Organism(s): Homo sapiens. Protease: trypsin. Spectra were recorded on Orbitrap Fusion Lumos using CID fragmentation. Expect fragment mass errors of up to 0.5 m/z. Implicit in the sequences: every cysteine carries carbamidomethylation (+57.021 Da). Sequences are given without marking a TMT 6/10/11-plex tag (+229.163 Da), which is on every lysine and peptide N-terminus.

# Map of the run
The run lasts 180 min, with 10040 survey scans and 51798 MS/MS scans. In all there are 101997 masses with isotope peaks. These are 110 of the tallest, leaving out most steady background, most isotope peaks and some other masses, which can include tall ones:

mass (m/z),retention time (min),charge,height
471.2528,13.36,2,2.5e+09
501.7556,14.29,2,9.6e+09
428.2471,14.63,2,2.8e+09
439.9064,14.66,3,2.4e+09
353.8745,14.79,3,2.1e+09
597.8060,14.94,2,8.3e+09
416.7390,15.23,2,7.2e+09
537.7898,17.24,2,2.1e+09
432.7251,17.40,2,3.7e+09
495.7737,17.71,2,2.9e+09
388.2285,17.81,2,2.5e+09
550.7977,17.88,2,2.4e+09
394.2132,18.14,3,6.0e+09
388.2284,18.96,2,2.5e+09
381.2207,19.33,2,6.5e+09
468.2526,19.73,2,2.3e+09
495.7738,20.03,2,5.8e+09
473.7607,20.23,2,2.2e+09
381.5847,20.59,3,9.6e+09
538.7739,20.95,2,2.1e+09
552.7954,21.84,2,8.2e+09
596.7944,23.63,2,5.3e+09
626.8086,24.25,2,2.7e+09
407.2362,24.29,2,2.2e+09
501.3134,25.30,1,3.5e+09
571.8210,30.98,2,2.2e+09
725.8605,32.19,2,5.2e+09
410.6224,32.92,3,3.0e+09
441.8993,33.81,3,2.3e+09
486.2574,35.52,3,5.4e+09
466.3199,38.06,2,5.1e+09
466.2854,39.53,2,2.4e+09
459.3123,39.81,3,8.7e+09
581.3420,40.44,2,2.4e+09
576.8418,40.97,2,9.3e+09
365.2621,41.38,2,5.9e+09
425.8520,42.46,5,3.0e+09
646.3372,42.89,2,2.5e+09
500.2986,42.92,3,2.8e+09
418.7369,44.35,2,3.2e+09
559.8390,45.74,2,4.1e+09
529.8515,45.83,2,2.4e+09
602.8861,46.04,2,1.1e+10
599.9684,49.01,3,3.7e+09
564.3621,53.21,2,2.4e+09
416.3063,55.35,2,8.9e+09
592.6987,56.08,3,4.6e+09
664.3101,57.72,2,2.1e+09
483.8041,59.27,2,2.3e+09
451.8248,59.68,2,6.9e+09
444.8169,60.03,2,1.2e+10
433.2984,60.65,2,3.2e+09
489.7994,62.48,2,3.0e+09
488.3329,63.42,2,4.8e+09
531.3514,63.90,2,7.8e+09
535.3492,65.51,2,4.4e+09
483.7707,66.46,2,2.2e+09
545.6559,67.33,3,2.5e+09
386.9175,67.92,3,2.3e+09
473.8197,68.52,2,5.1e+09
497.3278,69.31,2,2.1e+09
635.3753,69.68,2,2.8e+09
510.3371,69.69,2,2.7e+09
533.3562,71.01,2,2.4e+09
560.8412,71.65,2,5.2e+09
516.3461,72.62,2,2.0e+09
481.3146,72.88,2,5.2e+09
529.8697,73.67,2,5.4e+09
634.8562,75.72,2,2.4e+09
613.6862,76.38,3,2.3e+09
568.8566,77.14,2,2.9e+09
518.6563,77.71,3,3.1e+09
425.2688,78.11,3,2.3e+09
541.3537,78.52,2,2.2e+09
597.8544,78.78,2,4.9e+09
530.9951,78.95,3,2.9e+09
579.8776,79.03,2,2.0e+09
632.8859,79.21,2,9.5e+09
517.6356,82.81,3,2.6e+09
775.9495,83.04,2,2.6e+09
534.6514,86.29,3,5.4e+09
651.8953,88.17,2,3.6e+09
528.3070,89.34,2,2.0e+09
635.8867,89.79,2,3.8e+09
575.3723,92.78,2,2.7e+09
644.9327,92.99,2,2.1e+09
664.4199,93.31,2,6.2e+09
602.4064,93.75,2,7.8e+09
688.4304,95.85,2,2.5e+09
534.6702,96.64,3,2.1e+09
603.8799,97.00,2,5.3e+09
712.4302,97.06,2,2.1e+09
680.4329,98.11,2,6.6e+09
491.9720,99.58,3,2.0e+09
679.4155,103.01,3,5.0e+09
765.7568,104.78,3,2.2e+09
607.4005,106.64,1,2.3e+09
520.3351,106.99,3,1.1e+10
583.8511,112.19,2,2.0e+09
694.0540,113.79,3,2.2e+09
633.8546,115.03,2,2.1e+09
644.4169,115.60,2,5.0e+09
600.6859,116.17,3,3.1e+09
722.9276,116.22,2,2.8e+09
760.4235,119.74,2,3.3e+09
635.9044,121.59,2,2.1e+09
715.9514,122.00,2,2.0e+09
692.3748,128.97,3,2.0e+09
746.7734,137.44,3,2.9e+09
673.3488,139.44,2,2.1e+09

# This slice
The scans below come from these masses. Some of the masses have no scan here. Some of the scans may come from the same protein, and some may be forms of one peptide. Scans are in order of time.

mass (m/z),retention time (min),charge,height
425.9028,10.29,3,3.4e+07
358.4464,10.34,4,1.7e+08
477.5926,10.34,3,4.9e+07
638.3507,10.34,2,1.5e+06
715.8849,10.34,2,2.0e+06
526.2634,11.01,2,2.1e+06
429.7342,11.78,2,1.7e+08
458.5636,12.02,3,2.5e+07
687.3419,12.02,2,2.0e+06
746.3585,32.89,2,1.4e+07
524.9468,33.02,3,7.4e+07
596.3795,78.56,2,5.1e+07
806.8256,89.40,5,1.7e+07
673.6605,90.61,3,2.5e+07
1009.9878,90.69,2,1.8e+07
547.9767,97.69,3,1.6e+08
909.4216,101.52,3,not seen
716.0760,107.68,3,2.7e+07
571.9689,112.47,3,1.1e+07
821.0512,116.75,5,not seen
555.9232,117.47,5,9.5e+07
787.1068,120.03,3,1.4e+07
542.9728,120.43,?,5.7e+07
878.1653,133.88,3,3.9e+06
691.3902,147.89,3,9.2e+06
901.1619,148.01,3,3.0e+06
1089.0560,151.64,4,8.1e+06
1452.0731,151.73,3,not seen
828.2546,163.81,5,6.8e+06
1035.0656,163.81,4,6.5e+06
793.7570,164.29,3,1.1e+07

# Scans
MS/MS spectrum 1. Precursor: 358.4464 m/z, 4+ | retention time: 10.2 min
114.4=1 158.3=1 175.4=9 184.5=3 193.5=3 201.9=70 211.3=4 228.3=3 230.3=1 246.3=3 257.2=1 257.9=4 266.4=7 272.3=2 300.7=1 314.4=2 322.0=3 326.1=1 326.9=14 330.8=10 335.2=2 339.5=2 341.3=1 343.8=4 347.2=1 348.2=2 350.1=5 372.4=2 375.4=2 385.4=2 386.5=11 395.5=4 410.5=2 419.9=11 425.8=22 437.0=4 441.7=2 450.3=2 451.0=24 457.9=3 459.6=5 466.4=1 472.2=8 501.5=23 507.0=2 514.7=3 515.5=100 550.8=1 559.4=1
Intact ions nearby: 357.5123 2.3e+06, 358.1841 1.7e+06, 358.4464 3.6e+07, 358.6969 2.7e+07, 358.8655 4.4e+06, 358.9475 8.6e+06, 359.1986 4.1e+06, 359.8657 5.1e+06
Ions assigned:
  175.4 y1 +R
  201.9 y3++ +AR
  266.4 y4++ +E
  330.8 y5++ +E
  395.5 y6++ +E
  459.6 y7++ +Q
  451.0 b5++
  515.5 b6++ +E
  419.9 b8+++ +AR
  314.4 y2-NH3
  386.5 b4++ or y6-H2O++
Likeliest peptide: QRQEEEARR
Match confidence: almost certain

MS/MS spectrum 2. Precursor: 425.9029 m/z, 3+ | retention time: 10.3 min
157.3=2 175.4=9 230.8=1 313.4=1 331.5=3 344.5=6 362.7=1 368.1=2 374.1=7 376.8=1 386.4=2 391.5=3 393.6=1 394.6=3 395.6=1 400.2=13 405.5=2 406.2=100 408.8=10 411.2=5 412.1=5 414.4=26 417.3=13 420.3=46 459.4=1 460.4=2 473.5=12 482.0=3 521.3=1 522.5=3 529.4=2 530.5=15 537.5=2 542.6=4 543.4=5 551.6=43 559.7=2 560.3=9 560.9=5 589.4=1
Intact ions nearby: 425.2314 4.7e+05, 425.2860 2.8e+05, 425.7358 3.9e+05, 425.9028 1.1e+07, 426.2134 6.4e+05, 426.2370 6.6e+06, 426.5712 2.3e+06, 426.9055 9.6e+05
Ions assigned:
  175.4 y1 +R
  344.5 b4++
  408.8 b5++ +E
  551.6 b7++ +ER
  542.6 b7-H2O++
  530.5 a3
  473.5 y7++ or b6++
  420.3 parent-H2O+++
Likeliest peptide: TRAEEERR
Match confidence: almost certain

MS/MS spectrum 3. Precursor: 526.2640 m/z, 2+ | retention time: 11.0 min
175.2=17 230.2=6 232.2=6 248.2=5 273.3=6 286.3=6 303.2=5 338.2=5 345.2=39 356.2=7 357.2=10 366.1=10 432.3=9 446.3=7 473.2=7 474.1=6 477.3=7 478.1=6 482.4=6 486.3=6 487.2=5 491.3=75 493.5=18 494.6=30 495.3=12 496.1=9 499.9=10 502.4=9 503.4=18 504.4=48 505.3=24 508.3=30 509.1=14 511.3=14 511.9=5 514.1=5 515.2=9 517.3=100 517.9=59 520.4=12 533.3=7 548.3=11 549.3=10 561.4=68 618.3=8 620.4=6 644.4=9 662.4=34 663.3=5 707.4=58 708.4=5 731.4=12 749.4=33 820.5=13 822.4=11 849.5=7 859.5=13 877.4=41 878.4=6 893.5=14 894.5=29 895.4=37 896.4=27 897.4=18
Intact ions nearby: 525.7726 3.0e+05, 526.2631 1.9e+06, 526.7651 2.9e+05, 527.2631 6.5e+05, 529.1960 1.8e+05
Ions assigned:
  175.2 y1 +R
  303.2 y2 +Q
  491.3 y4 +TS
  620.4 y5 +E
  707.4 y6 +S
  345.2 b1 +D
  432.3 b2 +S
  561.4 b3 +E
  662.4 b4 +T
  749.4 b5 +S
  877.4 b6 +Q
  286.3 y2-NH3
  644.4 b4-H2O
  731.4 b5-H2O
  859.5 b6-H2O
  533.3 a3
  849.5 a6
  517.3 parent-H2O++
  663.3 b4 isotope
  708.4 y6 isotope
  878.4 b6 isotope
Likeliest peptide: DSETSQR
Match confidence: almost certain

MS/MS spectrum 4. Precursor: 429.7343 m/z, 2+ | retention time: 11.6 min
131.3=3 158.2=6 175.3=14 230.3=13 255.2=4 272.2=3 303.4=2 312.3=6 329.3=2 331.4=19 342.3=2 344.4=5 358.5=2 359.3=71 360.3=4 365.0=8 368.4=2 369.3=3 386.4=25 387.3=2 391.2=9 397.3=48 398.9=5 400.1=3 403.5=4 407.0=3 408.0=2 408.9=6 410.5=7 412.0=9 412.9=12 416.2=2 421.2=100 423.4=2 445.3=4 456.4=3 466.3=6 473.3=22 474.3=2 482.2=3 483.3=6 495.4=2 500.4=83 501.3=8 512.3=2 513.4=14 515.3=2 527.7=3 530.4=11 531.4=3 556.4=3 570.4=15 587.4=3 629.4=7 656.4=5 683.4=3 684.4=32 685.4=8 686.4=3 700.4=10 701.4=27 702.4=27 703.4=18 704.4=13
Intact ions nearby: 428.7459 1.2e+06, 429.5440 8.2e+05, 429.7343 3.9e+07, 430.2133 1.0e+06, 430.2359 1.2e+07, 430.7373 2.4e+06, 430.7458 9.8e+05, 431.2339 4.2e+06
Ions assigned: nothing assigned
Likeliest peptide: unidentified

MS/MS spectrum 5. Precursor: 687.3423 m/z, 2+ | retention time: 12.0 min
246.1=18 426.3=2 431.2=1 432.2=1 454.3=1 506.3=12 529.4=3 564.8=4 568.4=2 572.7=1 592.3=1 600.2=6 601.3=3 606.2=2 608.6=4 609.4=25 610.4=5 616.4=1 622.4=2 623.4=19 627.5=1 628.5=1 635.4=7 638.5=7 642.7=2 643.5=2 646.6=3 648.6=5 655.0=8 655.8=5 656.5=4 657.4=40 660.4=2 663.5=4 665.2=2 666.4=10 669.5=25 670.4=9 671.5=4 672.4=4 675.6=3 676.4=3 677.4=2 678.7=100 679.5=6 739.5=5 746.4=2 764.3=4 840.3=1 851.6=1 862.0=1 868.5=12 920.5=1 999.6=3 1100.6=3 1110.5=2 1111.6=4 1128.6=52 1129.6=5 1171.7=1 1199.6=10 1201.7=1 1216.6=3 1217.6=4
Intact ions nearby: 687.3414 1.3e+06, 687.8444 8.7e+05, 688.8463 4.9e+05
Ions assigned:
  246.1 y2 +AR
  506.3 y4 +ME
  635.4 y5 +E
  764.3 y6 +E
  529.4 y8++ +HR
  739.5 b4
  868.5 b5 +E
  999.6 b6 +M
  1128.6 b7 +E
  1199.6 b8 +A
  746.4 y6-H2O
  1111.6 b7-NH3
  1100.6 a7
  678.7 parent-H2O++
  1129.6 b7 isotope
Likeliest peptide: SHREEMEAR
Match confidence: almost certain

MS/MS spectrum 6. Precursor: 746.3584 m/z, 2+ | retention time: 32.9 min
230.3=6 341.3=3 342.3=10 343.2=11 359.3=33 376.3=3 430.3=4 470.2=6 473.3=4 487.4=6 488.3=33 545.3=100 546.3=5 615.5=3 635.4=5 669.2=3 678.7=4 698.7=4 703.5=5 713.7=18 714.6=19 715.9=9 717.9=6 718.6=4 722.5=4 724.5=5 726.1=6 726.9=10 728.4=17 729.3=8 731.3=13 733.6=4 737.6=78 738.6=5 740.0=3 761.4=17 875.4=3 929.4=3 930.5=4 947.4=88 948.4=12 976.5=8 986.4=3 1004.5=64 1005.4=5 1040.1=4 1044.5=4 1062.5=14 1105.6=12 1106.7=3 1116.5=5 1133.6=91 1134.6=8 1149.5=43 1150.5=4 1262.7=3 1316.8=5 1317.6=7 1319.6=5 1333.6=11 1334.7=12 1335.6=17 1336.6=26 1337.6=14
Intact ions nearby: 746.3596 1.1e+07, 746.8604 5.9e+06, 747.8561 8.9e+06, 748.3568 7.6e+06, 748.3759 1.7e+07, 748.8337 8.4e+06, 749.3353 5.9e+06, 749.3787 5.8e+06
Ions assigned:
  359.3 y3 +PSR
  488.3 y4 +E
  731.3 y6 +NE
  947.4 y8 +SE
  1062.5 y9 +D
  1149.5 y10 +S
  343.2 b1 +L
  430.3 b2 +S
  545.3 b3 +D
  761.4 b5 +SE
  875.4 b6 +N
  1004.5 b7 +E
  1133.6 b8 +E
  1317.6 b10 +PS
  341.3 y3-H2O
  342.3 y3-NH3
  470.2 y4-H2O
  929.4 y8-H2O
  930.5 y8-NH3
  1044.5 y9-H2O
  986.4 b7-H2O
  1116.5 b8-NH3
  976.5 a7
  1105.6 a8
  737.6 parent-H2O++
  546.3 b3 isotope
  948.4 y8 isotope
  1005.4 b7 isotope
  1134.6 b8 isotope
  1150.5 y10 isotope
Likeliest peptide: LSDSENEEPSR
Match confidence: almost certain

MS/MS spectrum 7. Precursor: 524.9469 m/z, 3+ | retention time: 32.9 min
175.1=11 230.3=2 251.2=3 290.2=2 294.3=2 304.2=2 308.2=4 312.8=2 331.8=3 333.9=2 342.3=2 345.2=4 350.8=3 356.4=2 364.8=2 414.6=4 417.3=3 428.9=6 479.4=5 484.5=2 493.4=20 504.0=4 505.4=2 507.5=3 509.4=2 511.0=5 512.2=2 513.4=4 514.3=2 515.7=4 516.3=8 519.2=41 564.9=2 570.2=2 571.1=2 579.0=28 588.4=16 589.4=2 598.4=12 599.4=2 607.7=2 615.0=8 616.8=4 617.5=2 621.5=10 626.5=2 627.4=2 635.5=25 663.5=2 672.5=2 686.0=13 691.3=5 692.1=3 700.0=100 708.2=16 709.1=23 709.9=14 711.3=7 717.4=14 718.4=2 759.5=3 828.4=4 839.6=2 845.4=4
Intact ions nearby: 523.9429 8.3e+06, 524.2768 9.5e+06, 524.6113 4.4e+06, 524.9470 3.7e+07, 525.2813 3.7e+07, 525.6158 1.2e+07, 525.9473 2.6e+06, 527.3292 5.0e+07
Ions assigned:
  175.1 y1 +R
  417.3 y3 +LE
  588.4 y5 +GN
  717.4 y6 +E
  845.4 y7 +Q
  615.0 y10++ +RNL
  345.2 b1 +D
  251.2 b2++ +R
  308.2 b3++ +N
  428.9 b5++ +LQ
  493.4 b6++ +E
  579.0 b8++ +GN
  635.5 b9++ +L
  700.0 b10++ +E
  828.4 y7-NH3
  598.4 b3-NH3
  519.2 parent-H2O+++
  589.4 y5 isotope
  599.4 b3-NH3 isotope
  718.4 y6 isotope
Likeliest peptide: DRNLQEGNLER
Match confidence: almost certain

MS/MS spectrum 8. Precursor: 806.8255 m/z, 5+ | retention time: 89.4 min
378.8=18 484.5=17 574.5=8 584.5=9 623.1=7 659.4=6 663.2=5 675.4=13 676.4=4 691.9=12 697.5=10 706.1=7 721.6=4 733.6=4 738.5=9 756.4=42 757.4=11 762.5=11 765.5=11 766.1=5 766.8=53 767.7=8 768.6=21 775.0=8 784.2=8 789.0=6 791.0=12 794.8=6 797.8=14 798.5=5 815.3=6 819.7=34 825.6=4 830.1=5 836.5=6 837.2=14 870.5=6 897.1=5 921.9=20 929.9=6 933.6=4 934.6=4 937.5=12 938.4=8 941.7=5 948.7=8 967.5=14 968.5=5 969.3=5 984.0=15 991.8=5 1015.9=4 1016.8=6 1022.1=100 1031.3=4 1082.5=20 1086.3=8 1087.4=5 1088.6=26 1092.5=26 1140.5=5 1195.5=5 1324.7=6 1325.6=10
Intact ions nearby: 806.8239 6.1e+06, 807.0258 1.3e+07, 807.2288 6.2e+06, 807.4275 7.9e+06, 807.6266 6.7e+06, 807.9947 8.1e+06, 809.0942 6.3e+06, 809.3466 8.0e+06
Ions assigned:
  659.4 y5
  756.4 y6 +P
  378.8 y6++
  870.5 y7 +N
  967.5 y8 +P
  484.5 y8++
  691.9 y12++
  1088.6 y27+++
  584.5 b4
  697.5 b5 +L
  768.6 b6 +A
  623.1 b11++
  765.5 b18+++
  921.9 b22+++
  984.0 b24+++ +GE
  1022.1 b25+++ +N
  1092.5 b27+++ +PN
  738.5 y6-H2O
  757.4 y6 isotope
  968.5 y8 isotope
Likeliest peptide: AGLLLAPGHQGPQRPVKDEPQDGENPNPPNWSR
Match confidence: highly likely

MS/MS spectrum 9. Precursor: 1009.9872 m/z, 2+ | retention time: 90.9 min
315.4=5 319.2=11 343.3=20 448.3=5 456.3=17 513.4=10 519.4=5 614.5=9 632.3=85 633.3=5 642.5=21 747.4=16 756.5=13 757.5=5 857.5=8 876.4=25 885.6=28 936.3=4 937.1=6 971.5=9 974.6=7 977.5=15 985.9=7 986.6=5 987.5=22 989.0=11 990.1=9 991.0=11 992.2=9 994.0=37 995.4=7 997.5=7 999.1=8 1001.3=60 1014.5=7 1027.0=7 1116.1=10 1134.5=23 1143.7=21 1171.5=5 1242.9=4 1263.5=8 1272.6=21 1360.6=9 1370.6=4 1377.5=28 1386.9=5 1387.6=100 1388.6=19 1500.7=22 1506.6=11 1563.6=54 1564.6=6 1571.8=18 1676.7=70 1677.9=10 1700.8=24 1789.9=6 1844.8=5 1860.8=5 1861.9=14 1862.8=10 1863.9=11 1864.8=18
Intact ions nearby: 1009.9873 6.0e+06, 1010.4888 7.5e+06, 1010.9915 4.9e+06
Ions assigned:
  319.2 y3 +SGR
  448.3 y4 +E
  519.4 y5 +A
  632.3 y6 +L
  747.4 y7 +D
  876.4 y8 +E
  1134.5 y10 +EE
  1263.5 y11 +E
  1377.5 y12 +N
  1506.6 y13 +E
  1563.6 y14 +G
  1676.7 y15 +L
  343.3 b1 +I
  456.3 b2 +L
  513.4 b3 +G
  642.5 b4 +E
  756.5 b5 +N
  885.6 b6 +E
  1014.5 b7 +E
  1143.7 b8 +E
  1272.6 b9 +E
  1387.6 b10 +D
  1500.7 b11 +L
  1571.8 b12 +A
  1700.8 b13 +E
  1844.8 b15 +SG
  987.5 y9-H2O
  1360.6 y12-NH3
  997.5 b7-NH3
  1370.6 b10-NH3
  315.4 a1
  857.5 a6
  986.6 a7
  1001.3 parent-H2O++
  633.3 y6 isotope
  757.5 b5 isotope
  1388.6 b10 isotope
  1564.6 y14 isotope
  1677.9 y15 isotope
Likeliest peptide: ILGENEEEEDLAESGR
Match confidence: almost certain

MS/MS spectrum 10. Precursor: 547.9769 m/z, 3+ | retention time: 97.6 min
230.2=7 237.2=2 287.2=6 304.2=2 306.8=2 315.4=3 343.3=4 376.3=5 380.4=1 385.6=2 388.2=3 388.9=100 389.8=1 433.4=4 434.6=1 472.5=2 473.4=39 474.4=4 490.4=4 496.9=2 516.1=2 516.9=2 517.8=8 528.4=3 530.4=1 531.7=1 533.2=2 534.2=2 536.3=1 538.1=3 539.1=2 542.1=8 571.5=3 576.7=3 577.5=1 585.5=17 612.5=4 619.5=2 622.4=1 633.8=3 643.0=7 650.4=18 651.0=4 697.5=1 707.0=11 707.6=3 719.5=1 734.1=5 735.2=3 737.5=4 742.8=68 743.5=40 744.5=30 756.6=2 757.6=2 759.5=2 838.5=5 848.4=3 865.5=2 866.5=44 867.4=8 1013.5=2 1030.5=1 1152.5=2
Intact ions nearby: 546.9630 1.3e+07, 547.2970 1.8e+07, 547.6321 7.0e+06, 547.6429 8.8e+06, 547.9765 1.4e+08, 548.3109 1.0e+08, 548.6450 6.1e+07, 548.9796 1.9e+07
Ions assigned:
  376.3 y1 +K
  473.4 y2 +P
  237.2 y2++
  388.9 y4++ +FR
  343.3 b1 +L
  490.4 b2 +F
  737.5 b4 +CS
  866.5 b5 +E
  1013.5 b6 +F
  585.5 b7++ +R
  633.8 b8++ +P
  612.5 y3-NH3
  759.5 y4-NH3
  650.4 b3 or y8++
  474.4 y2 isotope
  867.4 b5 isotope
Likeliest peptide: LFCSEFRPK
Match confidence: almost certain

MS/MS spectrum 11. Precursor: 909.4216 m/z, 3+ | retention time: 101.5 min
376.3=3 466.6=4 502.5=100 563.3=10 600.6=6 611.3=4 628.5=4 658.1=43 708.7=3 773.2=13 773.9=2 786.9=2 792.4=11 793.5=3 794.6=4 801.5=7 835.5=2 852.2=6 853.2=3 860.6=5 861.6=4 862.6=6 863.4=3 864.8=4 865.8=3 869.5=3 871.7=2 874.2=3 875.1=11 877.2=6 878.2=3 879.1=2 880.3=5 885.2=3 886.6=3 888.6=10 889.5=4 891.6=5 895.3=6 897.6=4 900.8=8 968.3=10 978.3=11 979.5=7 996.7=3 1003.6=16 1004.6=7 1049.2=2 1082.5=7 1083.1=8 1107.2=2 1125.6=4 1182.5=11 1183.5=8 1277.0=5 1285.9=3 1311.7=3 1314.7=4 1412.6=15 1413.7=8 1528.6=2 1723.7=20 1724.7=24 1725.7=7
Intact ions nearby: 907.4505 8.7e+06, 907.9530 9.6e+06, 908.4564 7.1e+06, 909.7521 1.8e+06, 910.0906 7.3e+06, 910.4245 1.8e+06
Ions assigned:
  563.3 y4
  792.4 y7 +GGD
  978.3 y9 +GE
  1125.6 y10 +F
  1182.5 y11 +G
  1311.7 y12 +E
  1412.6 y13 +T
  1723.7 y16 +PVD
  862.6 y16++
  628.5 b3 +REL
  888.6 b5 +PY
  1003.6 b6 +D
  502.5 b6++
  1314.7 b9 +PVD
  658.1 b9++
  773.2 b11++ +TE
  801.5 b12++ +G
  875.1 b13++ +F
  968.3 b15++ +GE
  996.7 b16++ +G
  611.3 b3-NH3
  793.5 y7 isotope
  889.5 b5 isotope
  979.5 y9 isotope
  1004.6 b6 isotope
  1183.5 y11 isotope
  1413.7 y13 isotope
  1724.7 y16 isotope
Likeliest peptide: RELPYDPVDTEGFGEGGDMQER
Match confidence: almost certain

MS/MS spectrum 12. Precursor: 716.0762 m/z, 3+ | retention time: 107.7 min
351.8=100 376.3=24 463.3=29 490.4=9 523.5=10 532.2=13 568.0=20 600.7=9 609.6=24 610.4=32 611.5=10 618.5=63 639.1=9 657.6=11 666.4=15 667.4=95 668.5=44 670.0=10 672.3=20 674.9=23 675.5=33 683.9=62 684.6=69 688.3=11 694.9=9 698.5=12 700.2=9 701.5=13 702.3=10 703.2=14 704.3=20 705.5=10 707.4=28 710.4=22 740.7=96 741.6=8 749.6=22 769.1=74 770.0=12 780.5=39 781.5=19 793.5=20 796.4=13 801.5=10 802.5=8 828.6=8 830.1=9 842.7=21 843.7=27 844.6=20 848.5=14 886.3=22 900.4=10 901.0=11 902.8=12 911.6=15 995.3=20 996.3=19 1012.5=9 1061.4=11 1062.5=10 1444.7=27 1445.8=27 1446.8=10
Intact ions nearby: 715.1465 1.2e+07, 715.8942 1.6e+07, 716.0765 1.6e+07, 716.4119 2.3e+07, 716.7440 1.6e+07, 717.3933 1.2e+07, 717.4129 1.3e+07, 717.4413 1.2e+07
Ions assigned:
  376.3 y1 +K
  463.3 y2 +S
  610.4 y3 +F
  667.4 y4 +G
  780.5 y5 +I
  911.6 y6 +M
  1012.5 y7 +T
  1444.7 y11
  351.8 b2++ +KD
  568.0 b6++
  618.5 b7++ +T
  683.9 b8++ +M
  740.7 b9++ +I
  769.1 b10++ +G
  842.7 b11++ +F
  710.4 parent-H2O+++
  611.5 y3 isotope
  668.5 y4 isotope
  1445.8 y11 isotope
Likeliest peptide: KDPYTATMIGFSK
Match confidence: almost certain

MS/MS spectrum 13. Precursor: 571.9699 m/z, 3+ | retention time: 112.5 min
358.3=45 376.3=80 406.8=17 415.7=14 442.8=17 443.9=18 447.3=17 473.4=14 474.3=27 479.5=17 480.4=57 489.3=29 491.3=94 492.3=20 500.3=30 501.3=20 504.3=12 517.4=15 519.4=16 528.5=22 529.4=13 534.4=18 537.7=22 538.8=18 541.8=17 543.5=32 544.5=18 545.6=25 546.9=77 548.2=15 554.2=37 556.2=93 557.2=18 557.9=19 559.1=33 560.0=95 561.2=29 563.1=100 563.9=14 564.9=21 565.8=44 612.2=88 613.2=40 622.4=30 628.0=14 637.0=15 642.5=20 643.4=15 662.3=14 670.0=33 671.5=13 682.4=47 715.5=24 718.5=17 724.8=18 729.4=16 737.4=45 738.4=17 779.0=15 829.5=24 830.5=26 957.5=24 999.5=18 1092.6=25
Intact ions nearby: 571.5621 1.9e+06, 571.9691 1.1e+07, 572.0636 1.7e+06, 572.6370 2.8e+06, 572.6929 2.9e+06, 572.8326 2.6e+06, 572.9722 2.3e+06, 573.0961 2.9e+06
Ions assigned:
  376.3 y1 +K
  491.3 y2 +D
  622.4 y3 +M
  737.4 y4 +D
  442.8 y5++ +F
  474.3 b2 +IM
  642.5 b4 +PA
  729.4 b5 +S
  830.5 b6 +T
  415.7 b6++
  489.3 b7++ +F
  1092.6 b8 +D
  546.9 b8++
  612.2 b9++ +M
  670.0 b10++ +D
  358.3 y1-H2O
  406.8 b6-H2O++
  480.4 b7-H2O++
  543.5 a3
  492.3 y2 isotope
  738.4 y4 isotope
Likeliest peptide: IMPASTFDMDK
Match confidence: almost certain

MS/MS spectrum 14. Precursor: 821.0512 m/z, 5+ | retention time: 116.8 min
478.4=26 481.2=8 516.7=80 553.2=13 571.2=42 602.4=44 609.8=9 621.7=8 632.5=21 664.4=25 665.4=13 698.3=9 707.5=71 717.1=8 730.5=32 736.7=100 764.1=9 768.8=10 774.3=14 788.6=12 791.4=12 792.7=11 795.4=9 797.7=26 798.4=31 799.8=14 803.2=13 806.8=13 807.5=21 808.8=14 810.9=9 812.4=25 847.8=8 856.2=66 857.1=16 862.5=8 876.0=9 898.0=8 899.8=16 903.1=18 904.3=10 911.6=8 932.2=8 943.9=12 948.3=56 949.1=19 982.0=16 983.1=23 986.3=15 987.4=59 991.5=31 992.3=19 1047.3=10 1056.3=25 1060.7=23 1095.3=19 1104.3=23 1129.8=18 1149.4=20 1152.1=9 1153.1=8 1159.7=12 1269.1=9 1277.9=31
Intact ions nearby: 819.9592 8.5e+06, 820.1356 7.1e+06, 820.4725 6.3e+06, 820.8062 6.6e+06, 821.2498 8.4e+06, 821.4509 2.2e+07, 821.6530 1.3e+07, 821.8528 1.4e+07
Ions assigned:
  602.4 y6
  862.5 y8 +FI
  1159.7 y11 +PTV
  856.2 y14++ +PPK
  571.2 y14+++
  899.8 y15++ +S
  948.3 y16++ +P
  991.5 y17++ +S
  1056.3 y18++ +E
  1149.4 y19++ +W
  1277.9 y21++ +QE
  717.1 b6++
  903.1 b9++ +DQE
  1060.7 b11++ +WE
  1104.3 b12++ +S
Likeliest peptide: EEKDKDDQEWESPSPPKPTVFISGVIAR
Match confidence: almost certain

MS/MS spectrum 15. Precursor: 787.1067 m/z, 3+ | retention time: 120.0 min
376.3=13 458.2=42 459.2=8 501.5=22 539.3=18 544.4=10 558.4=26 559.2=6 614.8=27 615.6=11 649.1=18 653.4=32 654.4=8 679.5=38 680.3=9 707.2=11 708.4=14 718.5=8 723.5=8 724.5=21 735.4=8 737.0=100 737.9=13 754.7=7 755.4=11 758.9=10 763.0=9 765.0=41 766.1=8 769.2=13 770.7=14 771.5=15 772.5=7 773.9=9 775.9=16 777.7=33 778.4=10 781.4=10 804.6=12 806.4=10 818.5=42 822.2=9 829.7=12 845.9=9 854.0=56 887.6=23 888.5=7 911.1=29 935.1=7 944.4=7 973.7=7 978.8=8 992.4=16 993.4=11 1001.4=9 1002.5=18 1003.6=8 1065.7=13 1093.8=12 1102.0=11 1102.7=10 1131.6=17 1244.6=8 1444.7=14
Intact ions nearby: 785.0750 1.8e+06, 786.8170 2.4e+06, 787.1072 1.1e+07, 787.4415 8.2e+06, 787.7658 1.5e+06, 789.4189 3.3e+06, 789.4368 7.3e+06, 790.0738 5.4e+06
Ions assigned:
  376.3 y1 +K
  539.3 y2 +Y
  653.4 y3 +N
  724.5 y4 +A
  1002.5 y6 +DY
  1131.6 y7 +E
  1244.6 y8 +L
  1444.7 y10 +SI
  458.2 b4++
  558.4 b6++ +SI
  737.0 b9++ +LED
  818.5 b10++ +Y
  854.0 b11++ +A
  911.1 b12++ +N
  992.4 b13++ +Y
  771.5 y11-H2O++
  614.8 b7++ or y8-NH3++
  679.5 y9++ or b8++
  887.6 y5 or a4
  781.4 parent-H2O+++
  654.4 y3 isotope
  1003.6 y6 isotope
Likeliest peptide: KNVDSILEDYANYK
Match confidence: almost certain

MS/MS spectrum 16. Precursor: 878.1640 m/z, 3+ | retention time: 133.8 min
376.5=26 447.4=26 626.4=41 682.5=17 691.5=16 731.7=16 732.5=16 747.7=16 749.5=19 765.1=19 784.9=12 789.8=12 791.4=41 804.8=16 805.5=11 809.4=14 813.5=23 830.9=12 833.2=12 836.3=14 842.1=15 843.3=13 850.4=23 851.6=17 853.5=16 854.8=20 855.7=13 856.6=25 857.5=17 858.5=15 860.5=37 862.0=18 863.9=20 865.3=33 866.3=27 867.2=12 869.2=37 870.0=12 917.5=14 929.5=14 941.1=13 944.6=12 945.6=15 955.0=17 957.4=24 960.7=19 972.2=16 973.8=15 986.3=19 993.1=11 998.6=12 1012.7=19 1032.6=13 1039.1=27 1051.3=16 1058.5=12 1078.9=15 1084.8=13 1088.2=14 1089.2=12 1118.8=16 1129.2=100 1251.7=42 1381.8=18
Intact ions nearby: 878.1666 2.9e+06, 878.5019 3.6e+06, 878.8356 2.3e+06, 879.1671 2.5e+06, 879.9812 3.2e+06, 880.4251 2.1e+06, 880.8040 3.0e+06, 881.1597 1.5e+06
Ions assigned:
  376.5 y1 +K
  447.4 y2 +A
  749.5 y5 +SSQ
  1381.8 y10
  691.5 y10++
  1251.7 b9
  626.4 b9++
  986.3 b15++
  1129.2 b18++ +SQA
  732.5 y5-NH3
  860.5 y6-NH3
  1084.8 b17-H2O++
  682.5 b4 or y10-H2O++
Likeliest peptide: QPQVLSQQLPFIFQSSQAK
Match confidence: highly likely

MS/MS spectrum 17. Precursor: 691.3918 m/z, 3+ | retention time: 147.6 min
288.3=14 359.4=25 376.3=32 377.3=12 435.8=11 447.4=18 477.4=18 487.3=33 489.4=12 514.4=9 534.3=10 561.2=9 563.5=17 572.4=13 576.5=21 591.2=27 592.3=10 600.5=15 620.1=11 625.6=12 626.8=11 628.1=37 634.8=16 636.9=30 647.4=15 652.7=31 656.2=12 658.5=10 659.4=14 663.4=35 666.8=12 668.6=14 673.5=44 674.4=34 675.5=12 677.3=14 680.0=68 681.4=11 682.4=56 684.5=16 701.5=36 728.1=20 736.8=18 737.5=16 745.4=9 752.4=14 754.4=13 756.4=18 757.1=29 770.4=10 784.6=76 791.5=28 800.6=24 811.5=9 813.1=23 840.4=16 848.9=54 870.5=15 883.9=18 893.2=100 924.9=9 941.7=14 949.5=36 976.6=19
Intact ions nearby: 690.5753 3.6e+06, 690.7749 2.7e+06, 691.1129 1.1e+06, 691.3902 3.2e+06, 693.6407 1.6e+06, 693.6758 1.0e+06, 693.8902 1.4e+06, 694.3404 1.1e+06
Ions assigned:
  288.3 y2 +LR
  359.4 y3 +A
  487.3 y4 +Q
  600.5 y5 +L
  701.5 y6 +T
  800.6 y7 +V
  684.5 b4
  870.5 b5 +W
  941.7 b6 +A
  572.4 b8++ +DS
  636.9 b9++ +E
  893.2 b14++
  949.5 b15++ +L
  628.1 b9-H2O++
  784.6 b12-H2O++
Likeliest peptide: LVLEWADSEVTLQALR
Match confidence: highly likely

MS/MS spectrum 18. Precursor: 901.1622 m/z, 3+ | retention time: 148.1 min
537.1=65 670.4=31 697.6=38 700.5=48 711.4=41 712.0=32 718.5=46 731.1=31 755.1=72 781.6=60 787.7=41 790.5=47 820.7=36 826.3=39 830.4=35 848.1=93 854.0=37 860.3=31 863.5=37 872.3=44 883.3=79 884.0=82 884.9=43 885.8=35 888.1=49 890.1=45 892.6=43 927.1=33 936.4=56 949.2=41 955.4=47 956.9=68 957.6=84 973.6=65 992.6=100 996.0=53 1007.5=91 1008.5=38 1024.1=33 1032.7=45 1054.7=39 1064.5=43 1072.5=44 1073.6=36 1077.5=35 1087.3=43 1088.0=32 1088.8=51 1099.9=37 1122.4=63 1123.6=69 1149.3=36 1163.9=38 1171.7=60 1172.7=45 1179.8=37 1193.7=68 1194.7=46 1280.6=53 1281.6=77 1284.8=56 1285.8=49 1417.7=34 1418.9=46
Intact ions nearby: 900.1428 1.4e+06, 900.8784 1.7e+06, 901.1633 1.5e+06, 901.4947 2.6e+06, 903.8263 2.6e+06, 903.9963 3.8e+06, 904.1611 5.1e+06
Ions assigned:
  718.5 y6
  936.4 y8 +FA
  1007.5 y9 +A
  1122.4 y10 +D
  1193.7 y11 +A
  1280.6 y12 +S
  1417.7 y13 +H
  1123.6 y21++
  670.4 b4
  1072.5 b8
  1171.7 b9 +V
  1284.8 b10 +I
  711.4 b11++ +H
  755.1 b12++ +S
  790.5 b13++ +A
  848.1 b14++ +D
  992.6 b17++ +AFA
  1008.5 y9 isotope
  1073.6 b8 isotope
  1172.7 b9 isotope
  1194.7 y11 isotope
  1285.8 b10 isotope
Likeliest peptide: IIVDSSEVVIHSADAFAPVAYLR
Match confidence: almost certain

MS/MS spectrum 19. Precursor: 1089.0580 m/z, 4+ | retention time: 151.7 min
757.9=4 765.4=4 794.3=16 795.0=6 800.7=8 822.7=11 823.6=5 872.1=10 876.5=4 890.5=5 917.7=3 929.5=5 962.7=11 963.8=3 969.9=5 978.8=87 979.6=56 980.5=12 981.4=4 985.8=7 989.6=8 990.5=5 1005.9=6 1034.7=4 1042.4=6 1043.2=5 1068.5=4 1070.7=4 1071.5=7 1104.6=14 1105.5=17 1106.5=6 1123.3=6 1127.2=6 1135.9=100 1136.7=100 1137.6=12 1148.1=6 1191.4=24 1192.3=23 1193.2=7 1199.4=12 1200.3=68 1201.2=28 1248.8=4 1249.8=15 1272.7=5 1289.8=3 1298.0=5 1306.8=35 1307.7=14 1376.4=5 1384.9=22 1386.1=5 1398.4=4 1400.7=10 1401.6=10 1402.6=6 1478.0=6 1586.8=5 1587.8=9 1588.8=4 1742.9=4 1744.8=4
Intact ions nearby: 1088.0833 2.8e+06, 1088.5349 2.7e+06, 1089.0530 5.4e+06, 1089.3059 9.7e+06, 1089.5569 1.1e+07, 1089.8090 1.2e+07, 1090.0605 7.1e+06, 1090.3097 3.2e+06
Ions assigned:
  765.4 y6
  1135.9 y21++
  1199.4 y22++ +Q
  876.5 b6
  989.6 b7 +L
  1104.6 b8 +D
  1272.7 b10 +PA
  1400.7 b11 +Q
  1586.8 b12 +W
  822.7 b13++ +G
  1742.9 b14 +V
  872.1 b14++
  978.8 b16++ +NV
  794.3 y22-H2O+++ or b12++
  990.5 b7 isotope
  1401.6 b11 isotope
Likeliest peptide: ALEAFDLDPAQWGVNVQPYSGSPANLAVYTALLQPHDR
Match confidence: highly likely

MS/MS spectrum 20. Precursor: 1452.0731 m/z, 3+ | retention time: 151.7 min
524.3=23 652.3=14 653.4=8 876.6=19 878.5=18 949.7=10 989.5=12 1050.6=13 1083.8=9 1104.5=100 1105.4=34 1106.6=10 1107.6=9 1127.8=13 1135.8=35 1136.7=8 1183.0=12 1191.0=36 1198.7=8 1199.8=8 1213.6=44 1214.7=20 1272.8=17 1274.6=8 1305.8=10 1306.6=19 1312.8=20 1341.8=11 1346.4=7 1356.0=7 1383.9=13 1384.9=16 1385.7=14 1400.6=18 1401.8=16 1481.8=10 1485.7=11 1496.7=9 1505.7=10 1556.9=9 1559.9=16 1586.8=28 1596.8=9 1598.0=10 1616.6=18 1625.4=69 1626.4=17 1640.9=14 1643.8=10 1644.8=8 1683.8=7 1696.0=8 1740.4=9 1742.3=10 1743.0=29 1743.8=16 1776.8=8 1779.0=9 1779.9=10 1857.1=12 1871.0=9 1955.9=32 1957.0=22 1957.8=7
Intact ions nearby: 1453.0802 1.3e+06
Ions assigned:
  524.3 y4
  652.3 y5 +Q
  878.5 y7 +LL
  949.7 y8 +A
  1050.6 y9 +T
  1213.6 y10 +Y
  1312.8 y11 +V
  1383.9 y12 +A
  1496.7 y13 +L
  1779.0 y16 +PAN
  1135.8 y21++
  1199.8 y22++ +Q
  1306.6 y24++ +NV
  1356.0 y25++ +V
  1625.4 y30++
  1198.7 y33+++ +DLD
  876.6 b6
  989.5 b7 +L
  1104.5 b8 +D
  1272.8 b10 +PA
  1400.6 b11 +Q
  1586.8 b12 +W
  1643.8 b13 +G
  1743.0 b14 +V
  1857.1 b15 +N
  1955.9 b16 +V
  1485.7 b26++
  1105.4 b8 isotope
  1214.7 y10 isotope
  1644.8 b13 isotope
  1743.8 b14 isotope
  1779.9 y16 isotope
  1957.0 b16 isotope
Likeliest peptide: ALEAFDLDPAQWGVNVQPYSGSPANLAVYTALLQPHDR with an M+1 precursor
Match confidence: more likely than not
Other candidates: ALEAFDLDPAQWGVN(+0.98)VQPYSGSPANLAVYTALLQPHDR, less likely; ALEAFDLDPAQWGVNVQPYSGSPAN(+0.98)LAVYTALLQPHDR, less likely

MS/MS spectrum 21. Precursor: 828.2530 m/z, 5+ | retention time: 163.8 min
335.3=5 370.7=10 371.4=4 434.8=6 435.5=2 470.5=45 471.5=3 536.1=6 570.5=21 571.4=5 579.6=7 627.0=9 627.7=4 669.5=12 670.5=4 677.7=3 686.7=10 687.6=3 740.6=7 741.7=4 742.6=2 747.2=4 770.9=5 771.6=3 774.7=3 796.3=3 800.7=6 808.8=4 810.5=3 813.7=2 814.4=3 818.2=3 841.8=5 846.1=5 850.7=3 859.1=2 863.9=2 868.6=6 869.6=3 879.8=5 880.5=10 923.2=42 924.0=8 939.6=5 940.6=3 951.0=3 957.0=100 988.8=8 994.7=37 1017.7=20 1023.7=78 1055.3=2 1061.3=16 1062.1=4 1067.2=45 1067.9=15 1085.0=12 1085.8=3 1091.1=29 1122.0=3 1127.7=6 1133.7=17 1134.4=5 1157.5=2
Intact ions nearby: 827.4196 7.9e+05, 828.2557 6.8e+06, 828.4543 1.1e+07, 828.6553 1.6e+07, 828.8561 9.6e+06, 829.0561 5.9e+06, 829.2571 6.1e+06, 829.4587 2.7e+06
Ions assigned:
  923.2 y21+++
  994.7 y23+++ +LT
  1067.2 y25+++ +MS
  1133.7 y27+++ +QA
  570.5 b3 +IVQ
  669.5 b4 +V
  740.6 b5 +A
  370.7 b5++
  868.6 b6 +Q
  939.6 b7 +A
  470.5 b7++
  686.7 b11++
  1017.7 y24-H2O+++ or y24-NH3+++
  1061.3 y25-H2O+++ or y25-NH3+++
  1085.0 y15++ or y26-H2O+++
  571.4 b3 isotope
  670.5 b4 isotope
  741.7 b5 isotope
  869.6 b6 isotope
  940.6 b7 isotope
Likeliest peptide: IVQVAQAMSLTEDVLAAALADHLPEDKWSAEK
Match confidence: highly likely

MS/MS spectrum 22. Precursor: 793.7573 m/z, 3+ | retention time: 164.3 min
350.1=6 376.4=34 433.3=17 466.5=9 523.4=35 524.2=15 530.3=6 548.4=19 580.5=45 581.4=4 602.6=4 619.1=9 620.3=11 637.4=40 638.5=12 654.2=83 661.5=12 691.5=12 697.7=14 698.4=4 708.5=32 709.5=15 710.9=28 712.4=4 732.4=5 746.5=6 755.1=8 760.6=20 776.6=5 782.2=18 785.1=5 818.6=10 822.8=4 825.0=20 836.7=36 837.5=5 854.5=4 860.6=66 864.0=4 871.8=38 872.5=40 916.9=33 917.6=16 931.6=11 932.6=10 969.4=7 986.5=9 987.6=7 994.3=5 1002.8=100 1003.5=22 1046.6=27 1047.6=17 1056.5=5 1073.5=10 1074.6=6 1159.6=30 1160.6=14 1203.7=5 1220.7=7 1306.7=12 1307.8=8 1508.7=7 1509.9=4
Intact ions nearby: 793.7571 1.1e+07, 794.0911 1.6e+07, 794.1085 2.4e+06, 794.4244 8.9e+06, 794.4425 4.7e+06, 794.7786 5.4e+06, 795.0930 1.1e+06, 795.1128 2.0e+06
Ions assigned:
  376.4 y1 +K
  523.4 y2 +F
  637.4 y3 +N
  708.5 y4 +A
  986.5 y6 +DY
  1073.5 y7 +S
  1220.7 y8 +F
  818.6 b5
  931.6 b6 +I
  466.5 b6++
  1046.6 b7 +D
  1159.6 b8 +I
  580.5 b8++
  1306.7 b9 +F
  654.2 b9++
  697.7 b10++ +S
  1508.7 b11 +D
  755.1 b11++
  836.7 b12++ +Y
  1002.8 b15++ +ANF
  691.5 y4-NH3
  1056.5 y7-NH3
  1203.7 y8-NH3
  871.8 b13++ or y5
  638.5 y3 isotope
  709.5 y4 isotope
  987.6 y6 isotope
  1047.6 b7 isotope
  1074.6 y7 isotope
  1160.6 b8 isotope
  1307.8 b9 isotope
  1509.9 b11 isotope
Likeliest peptide: VVQDFIDIFSDYANFK
Match confidence: almost certain

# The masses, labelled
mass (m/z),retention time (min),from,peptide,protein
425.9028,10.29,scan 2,TRAEEERR,TCERG1
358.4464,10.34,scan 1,QRQEEEARR,PSMD4
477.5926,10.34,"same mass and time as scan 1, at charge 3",QRQEEEARR,PSMD4
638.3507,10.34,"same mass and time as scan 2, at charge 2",TRAEEERR,TCERG1
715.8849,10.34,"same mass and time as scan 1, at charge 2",QRQEEEARR,PSMD4
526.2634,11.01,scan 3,DSETSQR,SHMT2
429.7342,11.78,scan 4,not assigned,-
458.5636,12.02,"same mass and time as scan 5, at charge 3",SHREEMEAR,CBFB
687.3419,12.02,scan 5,SHREEMEAR,CBFB
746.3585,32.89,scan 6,LSDSENEEPSR,RNF169
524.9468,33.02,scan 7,DRNLQEGNLER,TMED1
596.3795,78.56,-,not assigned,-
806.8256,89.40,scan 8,AGLLLAPGHQGPQRPVKDEPQDGENPNPPNWSR,NOA1
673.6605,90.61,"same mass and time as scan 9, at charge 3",ILGENEEEEDLAESGR,RBM19
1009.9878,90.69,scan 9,ILGENEEEEDLAESGR,RBM19
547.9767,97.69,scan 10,LFCSEFRPK,HMGB3
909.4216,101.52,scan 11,RELPYDPVDTEGFGEGGDMQER,NOA1
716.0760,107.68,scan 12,KDPYTATMIGFSK,TBC1D15 (or a close relative)
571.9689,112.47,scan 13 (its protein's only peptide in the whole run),IMPASTFDMDK,CARNMT1 (rests on one peptide)
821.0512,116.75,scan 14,EEKDKDDQEWESPSPPKPTVFISGVIAR,DAP
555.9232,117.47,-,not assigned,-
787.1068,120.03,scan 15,KNVDSILEDYANYK,MORF4L1
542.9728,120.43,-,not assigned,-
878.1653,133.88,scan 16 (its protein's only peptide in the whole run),QPQVLSQQLPFIFQSSQAK,BAZ2B (rests on one peptide)
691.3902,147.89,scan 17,LVLEWADSEVTLQALR,RBM19
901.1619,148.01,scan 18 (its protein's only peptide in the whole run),IIVDSSEVVIHSADAFAPVAYLR,DPH6 (rests on one peptide)
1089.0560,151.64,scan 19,ALEAFDLDPAQWGVNVQPYSGSPANLAVYTALLQPHDR,SHMT2
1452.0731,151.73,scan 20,ALEAFDLDPAQWGVNVQPYSGSPANLAVYTALLQPHDR with an M+1 precursor (modification uncertain),SHMT2
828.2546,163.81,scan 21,IVQVAQAMSLTEDVLAAALADHLPEDKWSAEK,PIGS
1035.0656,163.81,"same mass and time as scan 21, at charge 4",IVQVAQAMSLTEDVLAAALADHLPEDKWSAEK,PIGS
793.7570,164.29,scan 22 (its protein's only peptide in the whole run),VVQDFIDIFSDYANFK,PTPRE (rests on one peptide)

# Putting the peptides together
- Scans 3, 19 and 20: 2 peptides of Serine hydroxymethyltransferase, mitochondrial (SHMT2, P34897). These scans cover residues 123-160 and 475-481 of its 504 residues.
- Scans 8 and 11: 2 peptides of Nitric oxide-associated protein 1 (NOA1, Q8NC60). These scans cover residues 50-71 and 275-307 of its 698 residues.
- Scans 9 and 17: 2 peptides of Probable RNA-binding protein 19 (RBM19, Q9Y4C8). These scans cover residues 388-403 and 905-920 of its 960 residues.